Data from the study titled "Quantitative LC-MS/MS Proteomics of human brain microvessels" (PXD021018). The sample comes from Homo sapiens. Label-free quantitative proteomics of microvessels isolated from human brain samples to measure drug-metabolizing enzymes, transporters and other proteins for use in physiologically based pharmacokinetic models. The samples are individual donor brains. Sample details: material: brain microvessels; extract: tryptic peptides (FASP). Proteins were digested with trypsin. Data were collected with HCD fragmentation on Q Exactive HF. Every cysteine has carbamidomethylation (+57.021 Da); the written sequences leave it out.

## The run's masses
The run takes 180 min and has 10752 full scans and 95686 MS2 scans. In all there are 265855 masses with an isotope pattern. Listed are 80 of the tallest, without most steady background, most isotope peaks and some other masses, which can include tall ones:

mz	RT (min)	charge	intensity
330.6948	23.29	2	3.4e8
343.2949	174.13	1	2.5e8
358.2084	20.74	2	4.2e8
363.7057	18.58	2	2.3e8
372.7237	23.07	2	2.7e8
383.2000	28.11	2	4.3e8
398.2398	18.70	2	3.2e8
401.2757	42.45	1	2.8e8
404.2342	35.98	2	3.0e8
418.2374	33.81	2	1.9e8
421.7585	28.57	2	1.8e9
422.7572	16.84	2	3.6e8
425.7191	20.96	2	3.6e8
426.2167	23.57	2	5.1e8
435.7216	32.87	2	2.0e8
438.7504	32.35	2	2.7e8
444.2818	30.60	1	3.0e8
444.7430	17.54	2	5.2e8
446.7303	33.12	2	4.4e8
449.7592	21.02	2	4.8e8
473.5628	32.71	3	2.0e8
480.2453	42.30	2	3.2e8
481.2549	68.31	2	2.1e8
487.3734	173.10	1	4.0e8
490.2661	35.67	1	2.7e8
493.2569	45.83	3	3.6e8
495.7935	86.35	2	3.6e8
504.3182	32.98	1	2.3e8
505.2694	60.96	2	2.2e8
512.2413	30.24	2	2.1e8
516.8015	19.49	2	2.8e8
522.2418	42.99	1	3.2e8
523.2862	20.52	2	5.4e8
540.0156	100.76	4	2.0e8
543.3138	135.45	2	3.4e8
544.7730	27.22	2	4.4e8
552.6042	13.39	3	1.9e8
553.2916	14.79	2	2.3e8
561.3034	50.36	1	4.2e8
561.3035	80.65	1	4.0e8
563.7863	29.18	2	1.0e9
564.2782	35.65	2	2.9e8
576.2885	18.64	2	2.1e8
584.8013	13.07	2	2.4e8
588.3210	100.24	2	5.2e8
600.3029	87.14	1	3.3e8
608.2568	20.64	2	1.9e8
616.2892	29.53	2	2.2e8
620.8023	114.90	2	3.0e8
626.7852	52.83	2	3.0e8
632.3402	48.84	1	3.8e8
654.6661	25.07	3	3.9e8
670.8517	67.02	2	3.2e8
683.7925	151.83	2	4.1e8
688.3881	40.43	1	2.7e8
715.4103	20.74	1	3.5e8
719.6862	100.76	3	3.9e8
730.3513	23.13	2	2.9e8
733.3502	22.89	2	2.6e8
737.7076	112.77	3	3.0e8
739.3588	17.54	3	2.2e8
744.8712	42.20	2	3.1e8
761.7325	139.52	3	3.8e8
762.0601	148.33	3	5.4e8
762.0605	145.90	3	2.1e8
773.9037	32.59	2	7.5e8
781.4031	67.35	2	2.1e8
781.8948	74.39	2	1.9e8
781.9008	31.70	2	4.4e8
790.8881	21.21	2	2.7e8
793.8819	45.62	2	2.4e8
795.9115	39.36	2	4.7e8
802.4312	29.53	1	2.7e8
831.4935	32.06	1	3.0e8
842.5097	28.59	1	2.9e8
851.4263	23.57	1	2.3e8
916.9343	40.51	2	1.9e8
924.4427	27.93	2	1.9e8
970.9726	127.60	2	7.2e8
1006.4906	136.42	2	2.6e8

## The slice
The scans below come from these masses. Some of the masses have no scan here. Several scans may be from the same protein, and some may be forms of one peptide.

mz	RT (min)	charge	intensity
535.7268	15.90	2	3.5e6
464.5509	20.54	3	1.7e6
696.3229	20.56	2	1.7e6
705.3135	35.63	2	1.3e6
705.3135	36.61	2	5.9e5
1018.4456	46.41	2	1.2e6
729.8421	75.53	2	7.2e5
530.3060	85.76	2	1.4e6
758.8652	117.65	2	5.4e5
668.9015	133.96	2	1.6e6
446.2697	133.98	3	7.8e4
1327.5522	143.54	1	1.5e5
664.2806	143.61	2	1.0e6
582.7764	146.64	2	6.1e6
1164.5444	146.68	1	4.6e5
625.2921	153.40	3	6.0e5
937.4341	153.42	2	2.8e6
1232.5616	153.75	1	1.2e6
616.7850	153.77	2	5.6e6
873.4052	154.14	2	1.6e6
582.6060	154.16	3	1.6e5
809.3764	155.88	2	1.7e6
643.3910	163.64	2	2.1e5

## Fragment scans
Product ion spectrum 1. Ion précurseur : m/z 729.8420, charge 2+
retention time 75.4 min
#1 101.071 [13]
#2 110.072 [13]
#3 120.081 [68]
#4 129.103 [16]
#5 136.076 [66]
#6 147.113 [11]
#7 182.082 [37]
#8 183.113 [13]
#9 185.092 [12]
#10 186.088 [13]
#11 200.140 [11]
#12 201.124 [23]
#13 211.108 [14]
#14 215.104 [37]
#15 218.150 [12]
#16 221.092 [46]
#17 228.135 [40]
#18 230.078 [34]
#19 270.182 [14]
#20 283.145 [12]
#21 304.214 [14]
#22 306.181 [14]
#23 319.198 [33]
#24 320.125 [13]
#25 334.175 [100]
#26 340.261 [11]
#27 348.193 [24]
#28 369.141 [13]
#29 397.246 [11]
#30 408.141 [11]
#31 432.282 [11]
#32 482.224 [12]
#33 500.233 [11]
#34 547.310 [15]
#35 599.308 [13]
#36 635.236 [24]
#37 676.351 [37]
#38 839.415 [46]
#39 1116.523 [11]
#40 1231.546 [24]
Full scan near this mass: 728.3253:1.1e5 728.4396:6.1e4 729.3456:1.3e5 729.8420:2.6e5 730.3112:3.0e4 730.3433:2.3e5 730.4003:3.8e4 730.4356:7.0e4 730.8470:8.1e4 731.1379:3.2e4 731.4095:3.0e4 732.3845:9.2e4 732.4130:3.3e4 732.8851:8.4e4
ID: INDNYYEDLTAK - confident, 99%
Source protein: NADH dehydrogenase [ubiquinone] flavoprotein 2, mitochondrial (NDUFV2, P19404)
Peak annotations: 129.103 [y1-H2O] | 136.076 [Y immonium] | 147.113 [y1] | 200.140 [a2] | 201.124 [y2-NH3] | 211.108 [b2-NH3] | 218.150 [y2] | 228.135 [b2] | 319.198 [y3] | 408.141 [YED internal] | 432.282 [y4] | 547.310 [y5] | 676.351 [y6] | 839.415 [y7] | 1116.523 [y9] | 1231.546 [y10]

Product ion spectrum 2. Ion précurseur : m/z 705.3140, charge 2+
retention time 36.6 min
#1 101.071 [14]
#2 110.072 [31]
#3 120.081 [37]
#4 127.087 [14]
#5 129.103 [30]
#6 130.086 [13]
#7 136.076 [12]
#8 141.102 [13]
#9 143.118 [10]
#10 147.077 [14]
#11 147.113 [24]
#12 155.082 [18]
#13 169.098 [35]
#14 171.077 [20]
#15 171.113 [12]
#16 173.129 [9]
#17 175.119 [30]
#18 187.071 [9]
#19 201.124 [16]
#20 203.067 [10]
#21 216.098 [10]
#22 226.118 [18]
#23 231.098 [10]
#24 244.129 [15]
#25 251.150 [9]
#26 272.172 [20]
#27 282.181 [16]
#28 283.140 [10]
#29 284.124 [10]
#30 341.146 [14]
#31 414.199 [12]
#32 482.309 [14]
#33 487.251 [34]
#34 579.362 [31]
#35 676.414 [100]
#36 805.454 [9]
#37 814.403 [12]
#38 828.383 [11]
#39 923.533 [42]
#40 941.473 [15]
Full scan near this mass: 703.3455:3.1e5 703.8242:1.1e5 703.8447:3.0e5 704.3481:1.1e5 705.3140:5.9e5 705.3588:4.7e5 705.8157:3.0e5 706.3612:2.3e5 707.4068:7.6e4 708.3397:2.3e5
ID: GDSDDDEPPPLPR - confident, 99%
Source protein: Membrane-associated progesterone receptor component 1 (PGRMC1, O00264)
Peak annotations: 175.119 [y1] | 272.172 [y2] | 482.309 [y4] | 579.362 [y5] | 676.414 [y6] | 805.454 [y7]

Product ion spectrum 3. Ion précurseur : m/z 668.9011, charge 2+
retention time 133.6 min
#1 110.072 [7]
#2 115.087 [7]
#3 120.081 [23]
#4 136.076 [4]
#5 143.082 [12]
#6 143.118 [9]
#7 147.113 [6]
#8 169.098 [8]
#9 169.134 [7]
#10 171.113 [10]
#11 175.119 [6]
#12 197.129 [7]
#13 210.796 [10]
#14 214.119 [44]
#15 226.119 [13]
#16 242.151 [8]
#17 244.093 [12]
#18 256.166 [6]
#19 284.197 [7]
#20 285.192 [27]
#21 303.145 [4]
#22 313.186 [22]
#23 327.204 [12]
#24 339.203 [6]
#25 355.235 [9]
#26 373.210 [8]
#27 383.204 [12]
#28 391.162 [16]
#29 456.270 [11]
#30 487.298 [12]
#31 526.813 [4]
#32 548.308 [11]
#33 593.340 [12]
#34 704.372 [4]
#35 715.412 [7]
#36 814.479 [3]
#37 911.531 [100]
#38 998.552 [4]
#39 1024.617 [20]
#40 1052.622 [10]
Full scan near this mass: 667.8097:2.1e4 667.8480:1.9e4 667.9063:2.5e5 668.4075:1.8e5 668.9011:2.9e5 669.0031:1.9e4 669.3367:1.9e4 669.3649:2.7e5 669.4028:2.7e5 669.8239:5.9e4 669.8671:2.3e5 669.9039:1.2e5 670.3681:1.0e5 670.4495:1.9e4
ID: AAAVLPVLDLAQR - confident, 99%
Source protein: NADH dehydrogenase [ubiquinone] flavoprotein 2, mitochondrial (NDUFV2, P19404)
Peak annotations: 115.087 [a2] | 143.082 [b2] | 143.118 [AV-CO internal] | 169.134 [PV-CO internal] | 171.113 [AV internal] | 175.119 [y1] | 197.129 [PV internal] | 214.119 [b3] | 242.151 [AAV internal] | 284.197 [AVL internal] | 285.192 [a4] | 313.186 [b4] | 355.235 [AAVL internal] | 456.270 [y8(2+)] | 487.298 [y4] | 715.412 [y6] | 814.479 [y7] | 911.531 [y8] | 1024.617 [y9]

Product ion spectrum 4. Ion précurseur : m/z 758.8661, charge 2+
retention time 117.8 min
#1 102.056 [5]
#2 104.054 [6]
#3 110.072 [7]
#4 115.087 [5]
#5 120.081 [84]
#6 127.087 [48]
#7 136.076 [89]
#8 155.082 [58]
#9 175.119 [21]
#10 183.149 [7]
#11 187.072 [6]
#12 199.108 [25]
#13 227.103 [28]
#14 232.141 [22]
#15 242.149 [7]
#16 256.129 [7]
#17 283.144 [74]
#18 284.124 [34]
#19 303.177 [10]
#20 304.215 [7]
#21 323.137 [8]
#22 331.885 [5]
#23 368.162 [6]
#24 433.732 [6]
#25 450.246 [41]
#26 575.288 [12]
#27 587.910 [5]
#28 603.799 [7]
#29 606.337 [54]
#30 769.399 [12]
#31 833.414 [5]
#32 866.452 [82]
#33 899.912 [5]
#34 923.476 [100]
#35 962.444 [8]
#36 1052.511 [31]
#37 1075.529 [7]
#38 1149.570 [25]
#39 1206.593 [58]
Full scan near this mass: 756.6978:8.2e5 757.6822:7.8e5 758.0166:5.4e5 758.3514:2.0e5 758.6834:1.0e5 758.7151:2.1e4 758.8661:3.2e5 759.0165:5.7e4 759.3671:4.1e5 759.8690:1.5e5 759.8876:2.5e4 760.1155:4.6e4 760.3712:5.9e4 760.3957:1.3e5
ID: FYGPEGPYGVFAGR - confident, 99%
Source protein: Membrane-associated progesterone receptor component 1 (PGRMC1, O00264)
Peak annotations: 102.056 [E immonium] | 120.081 [F immonium] | 127.087 [GP-CO internal] | 136.076 [Y immonium] | 155.082 [GP internal] | 175.119 [y1] | 187.072 [EG internal] | 199.108 [PE-CO internal] | 227.103 [PE internal] | 232.141 [y2] | 283.144 [a2] | 284.124 [GPE internal] | 303.177 [y3] | 368.162 [b3] | 433.732 [y8(2+)] | 450.246 [y4] | 575.288 [y11(2+)] | 603.799 [y12(2+)] | 606.337 [y6] | 769.399 [y7] | 866.452 [y8] | 923.476 [y9] | 1052.511 [y10] | 1149.570 [y11] | 1206.593 [y12]

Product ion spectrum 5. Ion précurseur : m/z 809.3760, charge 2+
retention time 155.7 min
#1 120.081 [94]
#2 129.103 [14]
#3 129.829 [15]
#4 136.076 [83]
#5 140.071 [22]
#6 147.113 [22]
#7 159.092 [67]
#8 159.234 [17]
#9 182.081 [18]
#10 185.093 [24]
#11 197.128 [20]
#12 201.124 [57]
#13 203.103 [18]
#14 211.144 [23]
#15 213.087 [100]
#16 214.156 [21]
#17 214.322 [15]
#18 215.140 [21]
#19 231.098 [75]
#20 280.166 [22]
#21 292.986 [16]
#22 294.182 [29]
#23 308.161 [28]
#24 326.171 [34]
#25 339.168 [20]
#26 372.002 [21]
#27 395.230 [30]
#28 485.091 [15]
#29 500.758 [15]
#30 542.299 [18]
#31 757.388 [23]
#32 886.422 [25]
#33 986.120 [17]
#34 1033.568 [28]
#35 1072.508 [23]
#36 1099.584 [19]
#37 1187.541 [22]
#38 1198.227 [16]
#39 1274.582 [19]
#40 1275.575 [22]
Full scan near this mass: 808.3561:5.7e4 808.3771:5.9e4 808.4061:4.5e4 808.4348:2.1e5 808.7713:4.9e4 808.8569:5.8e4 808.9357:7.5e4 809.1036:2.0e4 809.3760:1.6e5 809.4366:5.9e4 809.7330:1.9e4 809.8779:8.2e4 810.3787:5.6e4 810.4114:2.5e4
ID: ETLSDWESQFTFK - confident, 99%
Source protein: Membrane-associated progesterone receptor component 1 (PGRMC1, O00264)
Peak annotations: 120.081 [F immonium] | 129.103 [y1-H2O] | 147.113 [y1] | 159.092 [W immonium] | 197.128 [TL-H2O internal] | 201.124 [LS internal] | 203.103 [a2] | 213.087 [b2-H2O] | 215.140 [TL internal] | 231.098 [b2] | 294.182 [y2] | 326.171 [b3-H2O] | 395.230 [y3] | 542.299 [y4] | 757.388 [y6] | 886.422 [y7] | 1072.508 [y8] | 1187.541 [y9] | 1274.582 [y10] | 1275.575 [y10+i]

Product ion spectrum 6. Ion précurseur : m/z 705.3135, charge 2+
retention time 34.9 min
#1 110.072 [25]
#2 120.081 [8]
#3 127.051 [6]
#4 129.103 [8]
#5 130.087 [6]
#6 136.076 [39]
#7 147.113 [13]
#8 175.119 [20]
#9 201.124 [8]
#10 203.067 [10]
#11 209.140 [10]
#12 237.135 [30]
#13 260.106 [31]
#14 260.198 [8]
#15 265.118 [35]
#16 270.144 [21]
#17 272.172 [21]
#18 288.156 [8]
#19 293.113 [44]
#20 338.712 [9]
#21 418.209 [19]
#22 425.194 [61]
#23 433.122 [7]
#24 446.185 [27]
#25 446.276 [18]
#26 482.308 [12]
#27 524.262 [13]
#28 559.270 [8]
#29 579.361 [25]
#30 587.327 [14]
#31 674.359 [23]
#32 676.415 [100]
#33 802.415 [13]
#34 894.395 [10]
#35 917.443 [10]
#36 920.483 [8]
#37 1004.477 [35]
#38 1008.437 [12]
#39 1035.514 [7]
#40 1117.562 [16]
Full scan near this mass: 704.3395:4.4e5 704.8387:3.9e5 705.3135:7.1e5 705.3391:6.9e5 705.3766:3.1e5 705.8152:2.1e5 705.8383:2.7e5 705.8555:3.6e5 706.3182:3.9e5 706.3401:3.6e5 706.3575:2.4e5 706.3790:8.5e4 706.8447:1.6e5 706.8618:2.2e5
Same precursor as scan 2, but 2 min earlier. Recurring here: scan 2's y1, y2, y4, y5 and y6.
ID: GDSDDDEPPPLPR - confident, 99%
Source protein: Membrane-associated progesterone receptor component 1 (PGRMC1, O00264)
Peak annotations: 175.119 [y1] | 272.172 [y2] | 338.712 [y6(2+)] | 433.122 [DSDD internal] | 482.308 [y4] | 579.361 [y5] | 676.415 [y6] | 920.483 [y8] | 1035.514 [y9]

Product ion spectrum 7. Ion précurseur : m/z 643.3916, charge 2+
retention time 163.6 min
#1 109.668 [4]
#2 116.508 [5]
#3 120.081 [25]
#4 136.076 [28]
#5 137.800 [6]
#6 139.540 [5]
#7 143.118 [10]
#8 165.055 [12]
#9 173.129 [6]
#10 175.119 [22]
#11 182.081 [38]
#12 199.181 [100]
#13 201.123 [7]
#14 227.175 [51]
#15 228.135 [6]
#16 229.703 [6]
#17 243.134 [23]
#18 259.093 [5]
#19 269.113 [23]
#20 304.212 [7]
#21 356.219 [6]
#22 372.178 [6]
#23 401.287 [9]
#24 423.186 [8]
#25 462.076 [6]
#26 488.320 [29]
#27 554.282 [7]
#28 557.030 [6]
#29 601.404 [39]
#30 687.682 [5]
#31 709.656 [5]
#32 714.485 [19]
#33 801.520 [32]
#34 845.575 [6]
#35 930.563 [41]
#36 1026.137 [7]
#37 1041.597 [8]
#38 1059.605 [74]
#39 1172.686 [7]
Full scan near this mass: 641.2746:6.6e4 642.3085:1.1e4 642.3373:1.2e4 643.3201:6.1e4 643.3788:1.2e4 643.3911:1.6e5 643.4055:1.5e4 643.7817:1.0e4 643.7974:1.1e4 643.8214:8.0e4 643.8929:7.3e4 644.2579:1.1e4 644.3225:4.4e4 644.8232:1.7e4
ID: LLEESLLSLIR - confident, 99%
Source protein: Nesprin-3 (SYNE3, Q6ZMZ3)
Peak annotations: 173.129 [SL-CO internal] | 175.119 [y1] | 199.181 [a2] | 201.123 [SL internal] | 227.175 [b2] | 243.134 [LE internal] | 259.093 [EE internal] | 356.219 [b3] | 372.178 [LEE internal] | 401.287 [y3] | 488.320 [y4] | 554.282 [b5-H2O] | 601.404 [y5] | 714.485 [y6] | 801.520 [y7] | 930.563 [y8] | 1041.597 [y9-H2O] | 1059.605 [y9] | 1172.686 [y10]

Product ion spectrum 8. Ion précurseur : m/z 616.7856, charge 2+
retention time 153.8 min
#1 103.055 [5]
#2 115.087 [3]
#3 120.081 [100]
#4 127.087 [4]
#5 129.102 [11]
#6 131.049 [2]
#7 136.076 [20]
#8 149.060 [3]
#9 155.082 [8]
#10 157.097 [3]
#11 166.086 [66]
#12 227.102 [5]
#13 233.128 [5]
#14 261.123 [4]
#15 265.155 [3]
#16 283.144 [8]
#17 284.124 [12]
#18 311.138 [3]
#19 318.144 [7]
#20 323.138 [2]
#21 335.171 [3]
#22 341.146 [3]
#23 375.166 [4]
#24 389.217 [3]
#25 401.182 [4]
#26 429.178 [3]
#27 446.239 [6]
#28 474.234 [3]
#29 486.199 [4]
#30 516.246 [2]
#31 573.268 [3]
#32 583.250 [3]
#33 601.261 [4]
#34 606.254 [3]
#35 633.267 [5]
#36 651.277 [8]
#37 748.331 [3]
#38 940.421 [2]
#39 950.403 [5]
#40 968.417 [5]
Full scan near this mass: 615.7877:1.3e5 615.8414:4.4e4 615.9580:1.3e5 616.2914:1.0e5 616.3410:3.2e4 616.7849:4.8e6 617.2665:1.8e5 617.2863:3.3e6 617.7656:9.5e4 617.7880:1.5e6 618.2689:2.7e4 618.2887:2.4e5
ID: FYGPEGPYGVF - confident, 99%
Source protein: Membrane-associated progesterone receptor component 1 (PGRMC1, O00264)
Peak annotations: 120.081 [F immonium] | 127.087 [GP-CO internal] | 129.102 [GV-CO internal] | 136.076 [Y immonium] | 155.082 [GP internal] | 157.097 [GV internal] | 166.086 [y1] | 227.102 [PE internal] | 233.128 [PY-CO internal] | 261.123 [PY internal] | 265.155 [y2] | 283.144 [a2] | 284.124 [GPE internal] | 311.138 [b2] | 318.144 [YGP internal] | 341.146 [GPEG internal] | 375.166 [GPYG internal] | 601.261 [PEGPYG internal] | 633.267 [b6-H2O] | 651.277 [b6] | 748.331 [b7] | 940.421 [a9] | 950.403 [b9-H2O] | 968.417 [b9]

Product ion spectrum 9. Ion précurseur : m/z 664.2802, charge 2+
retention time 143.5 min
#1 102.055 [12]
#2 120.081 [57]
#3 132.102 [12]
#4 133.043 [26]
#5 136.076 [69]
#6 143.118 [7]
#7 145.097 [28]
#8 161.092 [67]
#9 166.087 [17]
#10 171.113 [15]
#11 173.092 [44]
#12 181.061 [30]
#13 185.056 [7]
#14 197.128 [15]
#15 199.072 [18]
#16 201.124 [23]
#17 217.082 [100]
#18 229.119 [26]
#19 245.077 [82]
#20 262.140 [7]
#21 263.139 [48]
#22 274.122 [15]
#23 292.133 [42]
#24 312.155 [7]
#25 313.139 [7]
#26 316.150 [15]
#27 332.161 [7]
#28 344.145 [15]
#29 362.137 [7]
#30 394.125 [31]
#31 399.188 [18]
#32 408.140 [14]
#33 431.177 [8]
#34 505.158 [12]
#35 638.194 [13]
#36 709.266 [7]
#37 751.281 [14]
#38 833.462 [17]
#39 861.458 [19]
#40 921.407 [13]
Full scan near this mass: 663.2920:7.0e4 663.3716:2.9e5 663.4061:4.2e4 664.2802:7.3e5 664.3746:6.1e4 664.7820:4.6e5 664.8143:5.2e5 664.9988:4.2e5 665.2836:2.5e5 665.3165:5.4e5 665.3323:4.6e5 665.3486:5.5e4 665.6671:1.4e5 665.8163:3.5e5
ID: DEYDDLSDLTAA - confident, 99%
Source protein: Membrane-associated progesterone receptor component 1 (PGRMC1, O00264)
Peak annotations: 102.055 [E immonium] | 136.076 [Y immonium] | 161.092 [y2] | 217.082 [a2] | 245.077 [b2] | 262.140 [y3] | 316.150 [DLS internal] | 344.145 [DDL internal] | 394.125 [YDD internal] | 408.140 [b3] | 431.177 [DDLS internal] | 505.158 [b4-H2O] | 638.194 [b5] | 751.281 [b6]

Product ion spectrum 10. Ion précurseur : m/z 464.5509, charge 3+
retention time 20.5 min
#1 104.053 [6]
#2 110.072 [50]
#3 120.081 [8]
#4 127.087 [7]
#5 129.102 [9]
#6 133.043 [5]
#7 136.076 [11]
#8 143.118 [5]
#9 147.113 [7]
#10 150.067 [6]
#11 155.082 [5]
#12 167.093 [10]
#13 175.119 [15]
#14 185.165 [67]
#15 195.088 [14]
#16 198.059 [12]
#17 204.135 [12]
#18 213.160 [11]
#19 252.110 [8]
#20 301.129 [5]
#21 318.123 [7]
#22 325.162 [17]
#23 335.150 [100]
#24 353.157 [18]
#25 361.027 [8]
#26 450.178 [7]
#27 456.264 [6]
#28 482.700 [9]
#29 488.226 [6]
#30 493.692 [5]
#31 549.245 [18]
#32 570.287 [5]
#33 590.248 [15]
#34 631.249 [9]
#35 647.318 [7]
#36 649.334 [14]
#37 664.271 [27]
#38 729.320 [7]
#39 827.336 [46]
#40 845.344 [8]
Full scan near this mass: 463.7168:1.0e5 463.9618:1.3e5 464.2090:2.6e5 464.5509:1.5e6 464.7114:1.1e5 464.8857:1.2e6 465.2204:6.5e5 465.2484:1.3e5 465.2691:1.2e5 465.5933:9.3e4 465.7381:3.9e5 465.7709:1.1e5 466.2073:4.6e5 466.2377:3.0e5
ID: VITGGHYDVDCR - confident, 99%
Source protein: Transmembrane emp24 domain-containing protein 7 (TMED7, Q9Y3B3) (or a close relative)
Peak annotations: 110.072 [H immonium] | 133.043 [C(cam) immonium] | 136.076 [Y immonium] | 167.093 [GH-CO internal] | 175.119 [y1] | 185.165 [a2] | 195.088 [GH internal] | 213.160 [b2] | 252.110 [GGH internal] | 301.129 [HY internal] | 318.123 [y2-NH3] | 335.150 [y2] | 353.157 [TGGH internal] | 450.178 [y3] | 482.700 [y7(2+)] | 549.245 [y4] | 590.248 [y10(2+)] | 664.271 [y5] | 827.336 [y6]

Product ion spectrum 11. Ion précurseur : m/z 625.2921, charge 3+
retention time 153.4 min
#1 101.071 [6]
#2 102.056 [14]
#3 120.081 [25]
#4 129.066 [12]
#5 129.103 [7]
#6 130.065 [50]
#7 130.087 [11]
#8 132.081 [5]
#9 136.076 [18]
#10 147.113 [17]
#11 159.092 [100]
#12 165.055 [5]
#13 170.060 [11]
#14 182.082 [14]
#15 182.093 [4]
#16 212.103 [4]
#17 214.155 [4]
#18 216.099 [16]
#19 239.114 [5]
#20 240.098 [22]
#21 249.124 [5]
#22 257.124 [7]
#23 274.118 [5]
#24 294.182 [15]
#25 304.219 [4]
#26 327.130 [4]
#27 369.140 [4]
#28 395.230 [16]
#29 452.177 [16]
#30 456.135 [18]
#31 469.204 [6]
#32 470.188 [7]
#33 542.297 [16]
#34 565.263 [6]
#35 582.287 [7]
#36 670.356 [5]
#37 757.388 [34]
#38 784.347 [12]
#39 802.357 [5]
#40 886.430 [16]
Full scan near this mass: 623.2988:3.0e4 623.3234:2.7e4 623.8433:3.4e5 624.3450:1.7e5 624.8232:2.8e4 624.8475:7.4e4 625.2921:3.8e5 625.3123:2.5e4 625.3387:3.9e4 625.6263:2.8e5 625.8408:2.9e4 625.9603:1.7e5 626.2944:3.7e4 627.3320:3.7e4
Against scan 5, the neutral mass is about 256.12 Da heavier. The peaks in common include that scan's y1, y2, y3, y4, y6 and y7.
ID: QQETLSDWESQFTFK - confident, 99%
Source protein: Membrane-associated progesterone receptor component 1 (PGRMC1, O00264)
Peak annotations: 101.071 [a1] | 102.056 [E immonium] | 120.081 [F immonium] | 129.103 [y1-H2O] | 130.087 [y1-NH3] | 147.113 [y1] | 159.092 [W immonium] | 216.099 [SQ internal] | 239.114 [b2-H2O] | 240.098 [b2-NH3] | 249.124 [FT internal] | 257.124 [b2] | 294.182 [y2] | 369.140 [b3-NH3] | 395.230 [y3] | 469.204 [b4-H2O] | 470.188 [b4-NH3] | 542.297 [y4] | 582.287 [b5-H2O] | 670.356 [y5] | 757.388 [y6] | 784.347 [b7-H2O] | 802.357 [b7] | 886.430 [y7]

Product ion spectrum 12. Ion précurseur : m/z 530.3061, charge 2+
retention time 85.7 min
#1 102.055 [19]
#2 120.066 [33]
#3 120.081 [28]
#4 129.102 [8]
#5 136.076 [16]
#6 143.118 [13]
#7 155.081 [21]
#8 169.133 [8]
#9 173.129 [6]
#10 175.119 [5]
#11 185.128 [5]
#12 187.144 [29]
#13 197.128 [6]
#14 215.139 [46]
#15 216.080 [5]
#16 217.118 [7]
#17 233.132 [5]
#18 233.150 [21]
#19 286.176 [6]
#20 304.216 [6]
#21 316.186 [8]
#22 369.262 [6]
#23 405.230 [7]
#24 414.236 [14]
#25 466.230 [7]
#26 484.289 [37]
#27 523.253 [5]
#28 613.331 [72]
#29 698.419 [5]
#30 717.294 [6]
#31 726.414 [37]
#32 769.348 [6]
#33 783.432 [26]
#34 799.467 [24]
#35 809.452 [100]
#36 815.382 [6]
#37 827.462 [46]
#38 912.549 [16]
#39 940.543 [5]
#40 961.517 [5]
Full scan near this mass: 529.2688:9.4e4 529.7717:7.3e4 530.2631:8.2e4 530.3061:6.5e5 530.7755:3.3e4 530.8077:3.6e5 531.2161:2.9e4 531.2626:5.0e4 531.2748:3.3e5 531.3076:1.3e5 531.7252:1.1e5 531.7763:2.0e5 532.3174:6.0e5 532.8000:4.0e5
ID: RVLDELTLT - confident, 99%
Source protein: Keratin, type I cytoskeletal 10 (KRT10, P13645) (or a close relative), a common contaminant
Peak annotations: 102.055 [y1-H2O] | 120.066 [y1] | 215.139 [y2-H2O] | 233.150 [y2] | 316.186 [y3-H2O] | 369.262 [b3] | 405.230 [b7-H2O(2+)] | 414.236 [b7(2+)] | 484.289 [b4] | 613.331 [b5] | 698.419 [a6] | 726.414 [b6] | 799.467 [a7] | 809.452 [b7-H2O] | 827.462 [b7] | 912.549 [a8] | 940.543 [b8]

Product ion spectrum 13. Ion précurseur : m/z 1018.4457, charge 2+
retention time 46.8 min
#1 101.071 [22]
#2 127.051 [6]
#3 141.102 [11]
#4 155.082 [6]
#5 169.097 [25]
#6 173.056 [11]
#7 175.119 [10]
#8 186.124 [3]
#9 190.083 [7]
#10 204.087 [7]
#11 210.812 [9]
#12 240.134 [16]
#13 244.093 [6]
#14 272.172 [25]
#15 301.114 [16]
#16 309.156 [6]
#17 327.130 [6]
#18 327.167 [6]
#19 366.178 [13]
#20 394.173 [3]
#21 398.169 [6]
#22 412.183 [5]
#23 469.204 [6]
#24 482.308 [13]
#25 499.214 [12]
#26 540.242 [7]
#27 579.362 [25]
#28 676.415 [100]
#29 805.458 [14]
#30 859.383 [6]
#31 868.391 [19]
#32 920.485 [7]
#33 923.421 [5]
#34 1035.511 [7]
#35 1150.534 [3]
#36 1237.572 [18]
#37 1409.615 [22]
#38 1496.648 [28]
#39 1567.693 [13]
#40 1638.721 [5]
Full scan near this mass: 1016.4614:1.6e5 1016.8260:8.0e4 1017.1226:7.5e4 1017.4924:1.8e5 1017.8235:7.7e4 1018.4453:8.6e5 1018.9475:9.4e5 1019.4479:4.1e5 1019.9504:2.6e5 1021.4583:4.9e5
Relative to scan 2, this peptide measures about 626.26 Da heavier. The peaks in common include scan 2's y1, y2, y4, y5, y6 and y7.
ID: GDQPAASGDSDDDEPPPLPR - confident, 99%
Source protein: Membrane-associated progesterone receptor component 1 (PGRMC1, O00264)
Peak annotations: 101.071 [Q immonium] | 141.102 [PA-CO internal] | 169.097 [PA internal] | 173.056 [b2] | 175.119 [y1] | 240.134 [PAA internal] | 244.093 [DQ internal] | 272.172 [y2] | 301.114 [b3] | 327.167 [PAAS internal] | 398.169 [b4] | 412.183 [DQPA internal] | 469.204 [b5] | 482.308 [y4] | 499.214 [PAASGD internal] | 540.242 [b6] | 579.362 [y5] | 676.415 [y6] | 805.458 [y7] | 859.383 [y17-H2O(2+)] | 868.391 [y17(2+)] | 920.485 [y8] | 923.421 [y18-H2O(2+)] | 1035.511 [y9] | 1150.534 [y10] | 1237.572 [y11] | 1409.615 [y13] | 1496.648 [y14] | 1567.693 [y15] | 1638.721 [y16]

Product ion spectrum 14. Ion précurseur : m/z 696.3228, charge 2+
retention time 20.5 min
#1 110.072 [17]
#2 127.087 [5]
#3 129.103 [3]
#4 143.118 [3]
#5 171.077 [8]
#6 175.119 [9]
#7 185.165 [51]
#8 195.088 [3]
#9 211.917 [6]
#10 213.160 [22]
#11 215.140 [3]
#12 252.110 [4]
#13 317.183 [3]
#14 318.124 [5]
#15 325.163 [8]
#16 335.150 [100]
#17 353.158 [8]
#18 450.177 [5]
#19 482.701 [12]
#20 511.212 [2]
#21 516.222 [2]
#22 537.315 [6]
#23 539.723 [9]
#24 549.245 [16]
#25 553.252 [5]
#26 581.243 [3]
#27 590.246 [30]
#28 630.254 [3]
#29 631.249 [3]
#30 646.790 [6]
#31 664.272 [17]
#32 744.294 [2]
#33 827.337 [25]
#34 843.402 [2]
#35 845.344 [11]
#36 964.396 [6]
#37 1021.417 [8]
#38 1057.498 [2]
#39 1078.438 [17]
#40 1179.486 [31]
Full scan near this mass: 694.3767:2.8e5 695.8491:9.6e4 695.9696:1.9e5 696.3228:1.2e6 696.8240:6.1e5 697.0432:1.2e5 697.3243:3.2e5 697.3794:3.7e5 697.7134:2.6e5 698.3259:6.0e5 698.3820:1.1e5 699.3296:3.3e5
The same neutral mass as scan 10, in a different charge state and at about the same time. Shared peaks include that scan's y1, y2, y3, y4, y5, y6, y7(2+) and y10(2+).
ID: VITGGHYDVDCR - confident, 99%
Source protein: Transmembrane emp24 domain-containing protein 7 (TMED7, Q9Y3B3) (or a close relative)
Peak annotations: 110.072 [H immonium] | 175.119 [y1] | 185.165 [a2] | 195.088 [GH internal] | 213.160 [b2] | 215.140 [IT internal] | 252.110 [GGH internal] | 318.124 [y2-NH3] | 335.150 [y2] | 353.158 [TGGH internal] | 450.177 [y3] | 482.701 [y7(2+)] | 511.212 [y8(2+)] | 539.723 [y9(2+)] | 549.245 [y4] | 581.243 [y10-H2O(2+)] | 590.246 [y10(2+)] | 646.790 [y11(2+)] | 664.272 [y5] | 827.337 [y6] | 843.402 [b8] | 964.396 [y7] | 1021.417 [y8] | 1057.498 [b10] | 1078.438 [y9] | 1179.486 [y10]

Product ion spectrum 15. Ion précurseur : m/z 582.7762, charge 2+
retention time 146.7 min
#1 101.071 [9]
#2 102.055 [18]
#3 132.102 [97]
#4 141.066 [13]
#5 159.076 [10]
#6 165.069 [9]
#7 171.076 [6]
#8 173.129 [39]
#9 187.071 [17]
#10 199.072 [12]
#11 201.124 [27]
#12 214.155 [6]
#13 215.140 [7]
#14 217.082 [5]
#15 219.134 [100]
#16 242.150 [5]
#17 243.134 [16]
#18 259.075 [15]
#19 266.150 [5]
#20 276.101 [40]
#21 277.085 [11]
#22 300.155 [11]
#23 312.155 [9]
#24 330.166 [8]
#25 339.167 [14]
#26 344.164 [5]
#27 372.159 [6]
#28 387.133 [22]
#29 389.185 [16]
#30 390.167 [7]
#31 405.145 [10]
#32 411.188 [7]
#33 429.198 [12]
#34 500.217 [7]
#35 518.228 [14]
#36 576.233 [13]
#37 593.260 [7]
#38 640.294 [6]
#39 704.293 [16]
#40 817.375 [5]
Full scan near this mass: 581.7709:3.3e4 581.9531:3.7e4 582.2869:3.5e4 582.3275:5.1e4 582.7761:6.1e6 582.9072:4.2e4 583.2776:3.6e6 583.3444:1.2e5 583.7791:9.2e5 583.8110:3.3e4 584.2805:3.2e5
ID: ADLEM(+15.99)QIESL - confident, 99%
Source protein: Keratin, type I cytoskeletal 10 (KRT10, P13645) (or a close relative), a common contaminant
Peak annotations: 101.071 [Q immonium] | 102.055 [E immonium] | 132.102 [y1] | 159.076 [a2] | 187.071 [b2] | 199.072 [ES-H2O internal] | 201.124 [y2-H2O] | 214.155 [QI-CO internal] | 215.140 [LE-CO internal] | 217.082 [ES internal] | 219.134 [y2] | 242.150 [QI internal] | 243.134 [LE internal] | 259.075 [EM(+15.99)-H2O internal] | 276.101 [M(+15.99)Q internal] | 277.085 [EM(+15.99) internal] | 300.155 [b3] | 330.166 [y3-H2O] | 372.159 [LEM(+15.99)-H2O internal] | 387.133 [EM(+15.99)Q-H2O internal] | 389.185 [M(+15.99)QI internal] | 390.167 [LEM(+15.99) internal] | 405.145 [EM(+15.99)Q internal] | 411.188 [b4-H2O] | 429.198 [b4] | 518.228 [LEM(+15.99)Q internal] | 576.233 [b5] | 640.294 [b6-CH4SO] | 704.293 [b6] | 817.375 [b7]

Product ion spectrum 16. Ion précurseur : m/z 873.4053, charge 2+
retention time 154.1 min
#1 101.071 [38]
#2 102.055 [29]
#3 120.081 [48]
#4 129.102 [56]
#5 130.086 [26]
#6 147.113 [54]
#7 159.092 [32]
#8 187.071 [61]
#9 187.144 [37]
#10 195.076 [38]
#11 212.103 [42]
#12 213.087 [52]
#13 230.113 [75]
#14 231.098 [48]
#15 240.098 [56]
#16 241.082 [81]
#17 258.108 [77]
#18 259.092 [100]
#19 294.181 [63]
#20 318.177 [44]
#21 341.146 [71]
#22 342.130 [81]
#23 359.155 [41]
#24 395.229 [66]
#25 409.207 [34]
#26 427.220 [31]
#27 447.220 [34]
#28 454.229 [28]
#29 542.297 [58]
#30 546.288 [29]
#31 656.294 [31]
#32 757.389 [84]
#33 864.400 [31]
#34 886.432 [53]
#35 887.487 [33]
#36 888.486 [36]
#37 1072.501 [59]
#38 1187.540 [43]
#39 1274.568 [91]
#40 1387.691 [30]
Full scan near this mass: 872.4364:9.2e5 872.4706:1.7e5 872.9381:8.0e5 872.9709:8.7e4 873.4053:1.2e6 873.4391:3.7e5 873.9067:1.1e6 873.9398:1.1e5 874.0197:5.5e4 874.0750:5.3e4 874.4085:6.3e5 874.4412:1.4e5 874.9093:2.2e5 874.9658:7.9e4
Compared with scan 11, this peptide measures about 128.06 Da lighter. The peaks in common include scan 11's y1, y2, y3, y4, y6 and y7.
ID: QETLSDWESQFTFK - confident, 99%
Source protein: Membrane-associated progesterone receptor component 1 (PGRMC1, O00264)
Peak annotations: 101.071 [a1] | 102.055 [E immonium] | 120.081 [F immonium] | 129.102 [y1-H2O] | 130.086 [y1-NH3] | 147.113 [y1] | 159.092 [W immonium] | 213.087 [ET-H2O internal] | 230.113 [a2] | 231.098 [ET internal] | 240.098 [b2-H2O] | 241.082 [b2-NH3] | 258.108 [b2] | 294.181 [y2] | 341.146 [b3-H2O] | 342.130 [b3-NH3] | 359.155 [b3] | 395.229 [y3] | 454.229 [b4-H2O] | 542.297 [y4] | 656.294 [b6-H2O] | 757.389 [y6] | 864.400 [precursor-H2O(2+)] | 886.432 [y7] | 1072.501 [y8] | 1187.540 [y9] | 1274.568 [y10]

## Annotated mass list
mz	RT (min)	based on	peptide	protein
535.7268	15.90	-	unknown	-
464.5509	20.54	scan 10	VITGGHYDVDCR	TMED7 (or a close relative)
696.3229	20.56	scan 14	VITGGHYDVDCR	TMED7 (or a close relative)
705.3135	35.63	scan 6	GDSDDDEPPPLPR	PGRMC1
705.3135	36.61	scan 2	GDSDDDEPPPLPR	PGRMC1
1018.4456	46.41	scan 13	GDQPAASGDSDDDEPPPLPR	PGRMC1
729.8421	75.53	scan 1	INDNYYEDLTAK	NDUFV2
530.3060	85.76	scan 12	RVLDELTLT	KRT10 (or a close relative), a contaminant
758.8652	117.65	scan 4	FYGPEGPYGVFAGR	PGRMC1
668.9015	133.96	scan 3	AAAVLPVLDLAQR	NDUFV2
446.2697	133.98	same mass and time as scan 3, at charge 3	AAAVLPVLDLAQR	NDUFV2
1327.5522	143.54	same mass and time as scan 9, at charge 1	DEYDDLSDLTAA	PGRMC1
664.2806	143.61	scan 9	DEYDDLSDLTAA	PGRMC1
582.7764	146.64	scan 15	ADLEM(+15.99)QIESL	KRT10 (or a close relative), a contaminant
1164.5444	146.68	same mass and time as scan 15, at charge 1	ADLEM(+15.99)QIESL	KRT10 (or a close relative), a contaminant
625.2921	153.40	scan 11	QQETLSDWESQFTFK	PGRMC1
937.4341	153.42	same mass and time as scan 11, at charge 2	QQETLSDWESQFTFK	PGRMC1
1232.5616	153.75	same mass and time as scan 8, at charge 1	FYGPEGPYGVF	PGRMC1
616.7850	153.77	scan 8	FYGPEGPYGVF	PGRMC1
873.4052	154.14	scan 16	QETLSDWESQFTFK	PGRMC1
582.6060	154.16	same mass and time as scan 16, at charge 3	QETLSDWESQFTFK	PGRMC1
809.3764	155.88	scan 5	ETLSDWESQFTFK	PGRMC1
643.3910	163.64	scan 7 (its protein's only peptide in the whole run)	LLEESLLSLIR	SYNE3 (rests on one peptide)

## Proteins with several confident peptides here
- Scans 1 and 3: 2 peptides of NADH dehydrogenase [ubiquinone] flavoprotein 2, mitochondrial (NDUFV2, P19404). These scans cover residues 76-88 and 188-199 of its 249 residues.
- Scans 2, 4, 5, 6, 8, 9, 11, 13 and 16: 8 peptides of Membrane-associated progesterone receptor component 1 (PGRMC1, O00264). These scans cover residues 48-67, 106-119 and 137-163 of its 195 residues.
- Scans 12 and 15: 2 peptides of Keratin, type I cytoskeletal 10 (KRT10, P13645), a common contaminant. These scans cover residues 257-265 and 267-276 of its 584 residues. Each could also come from a close relative.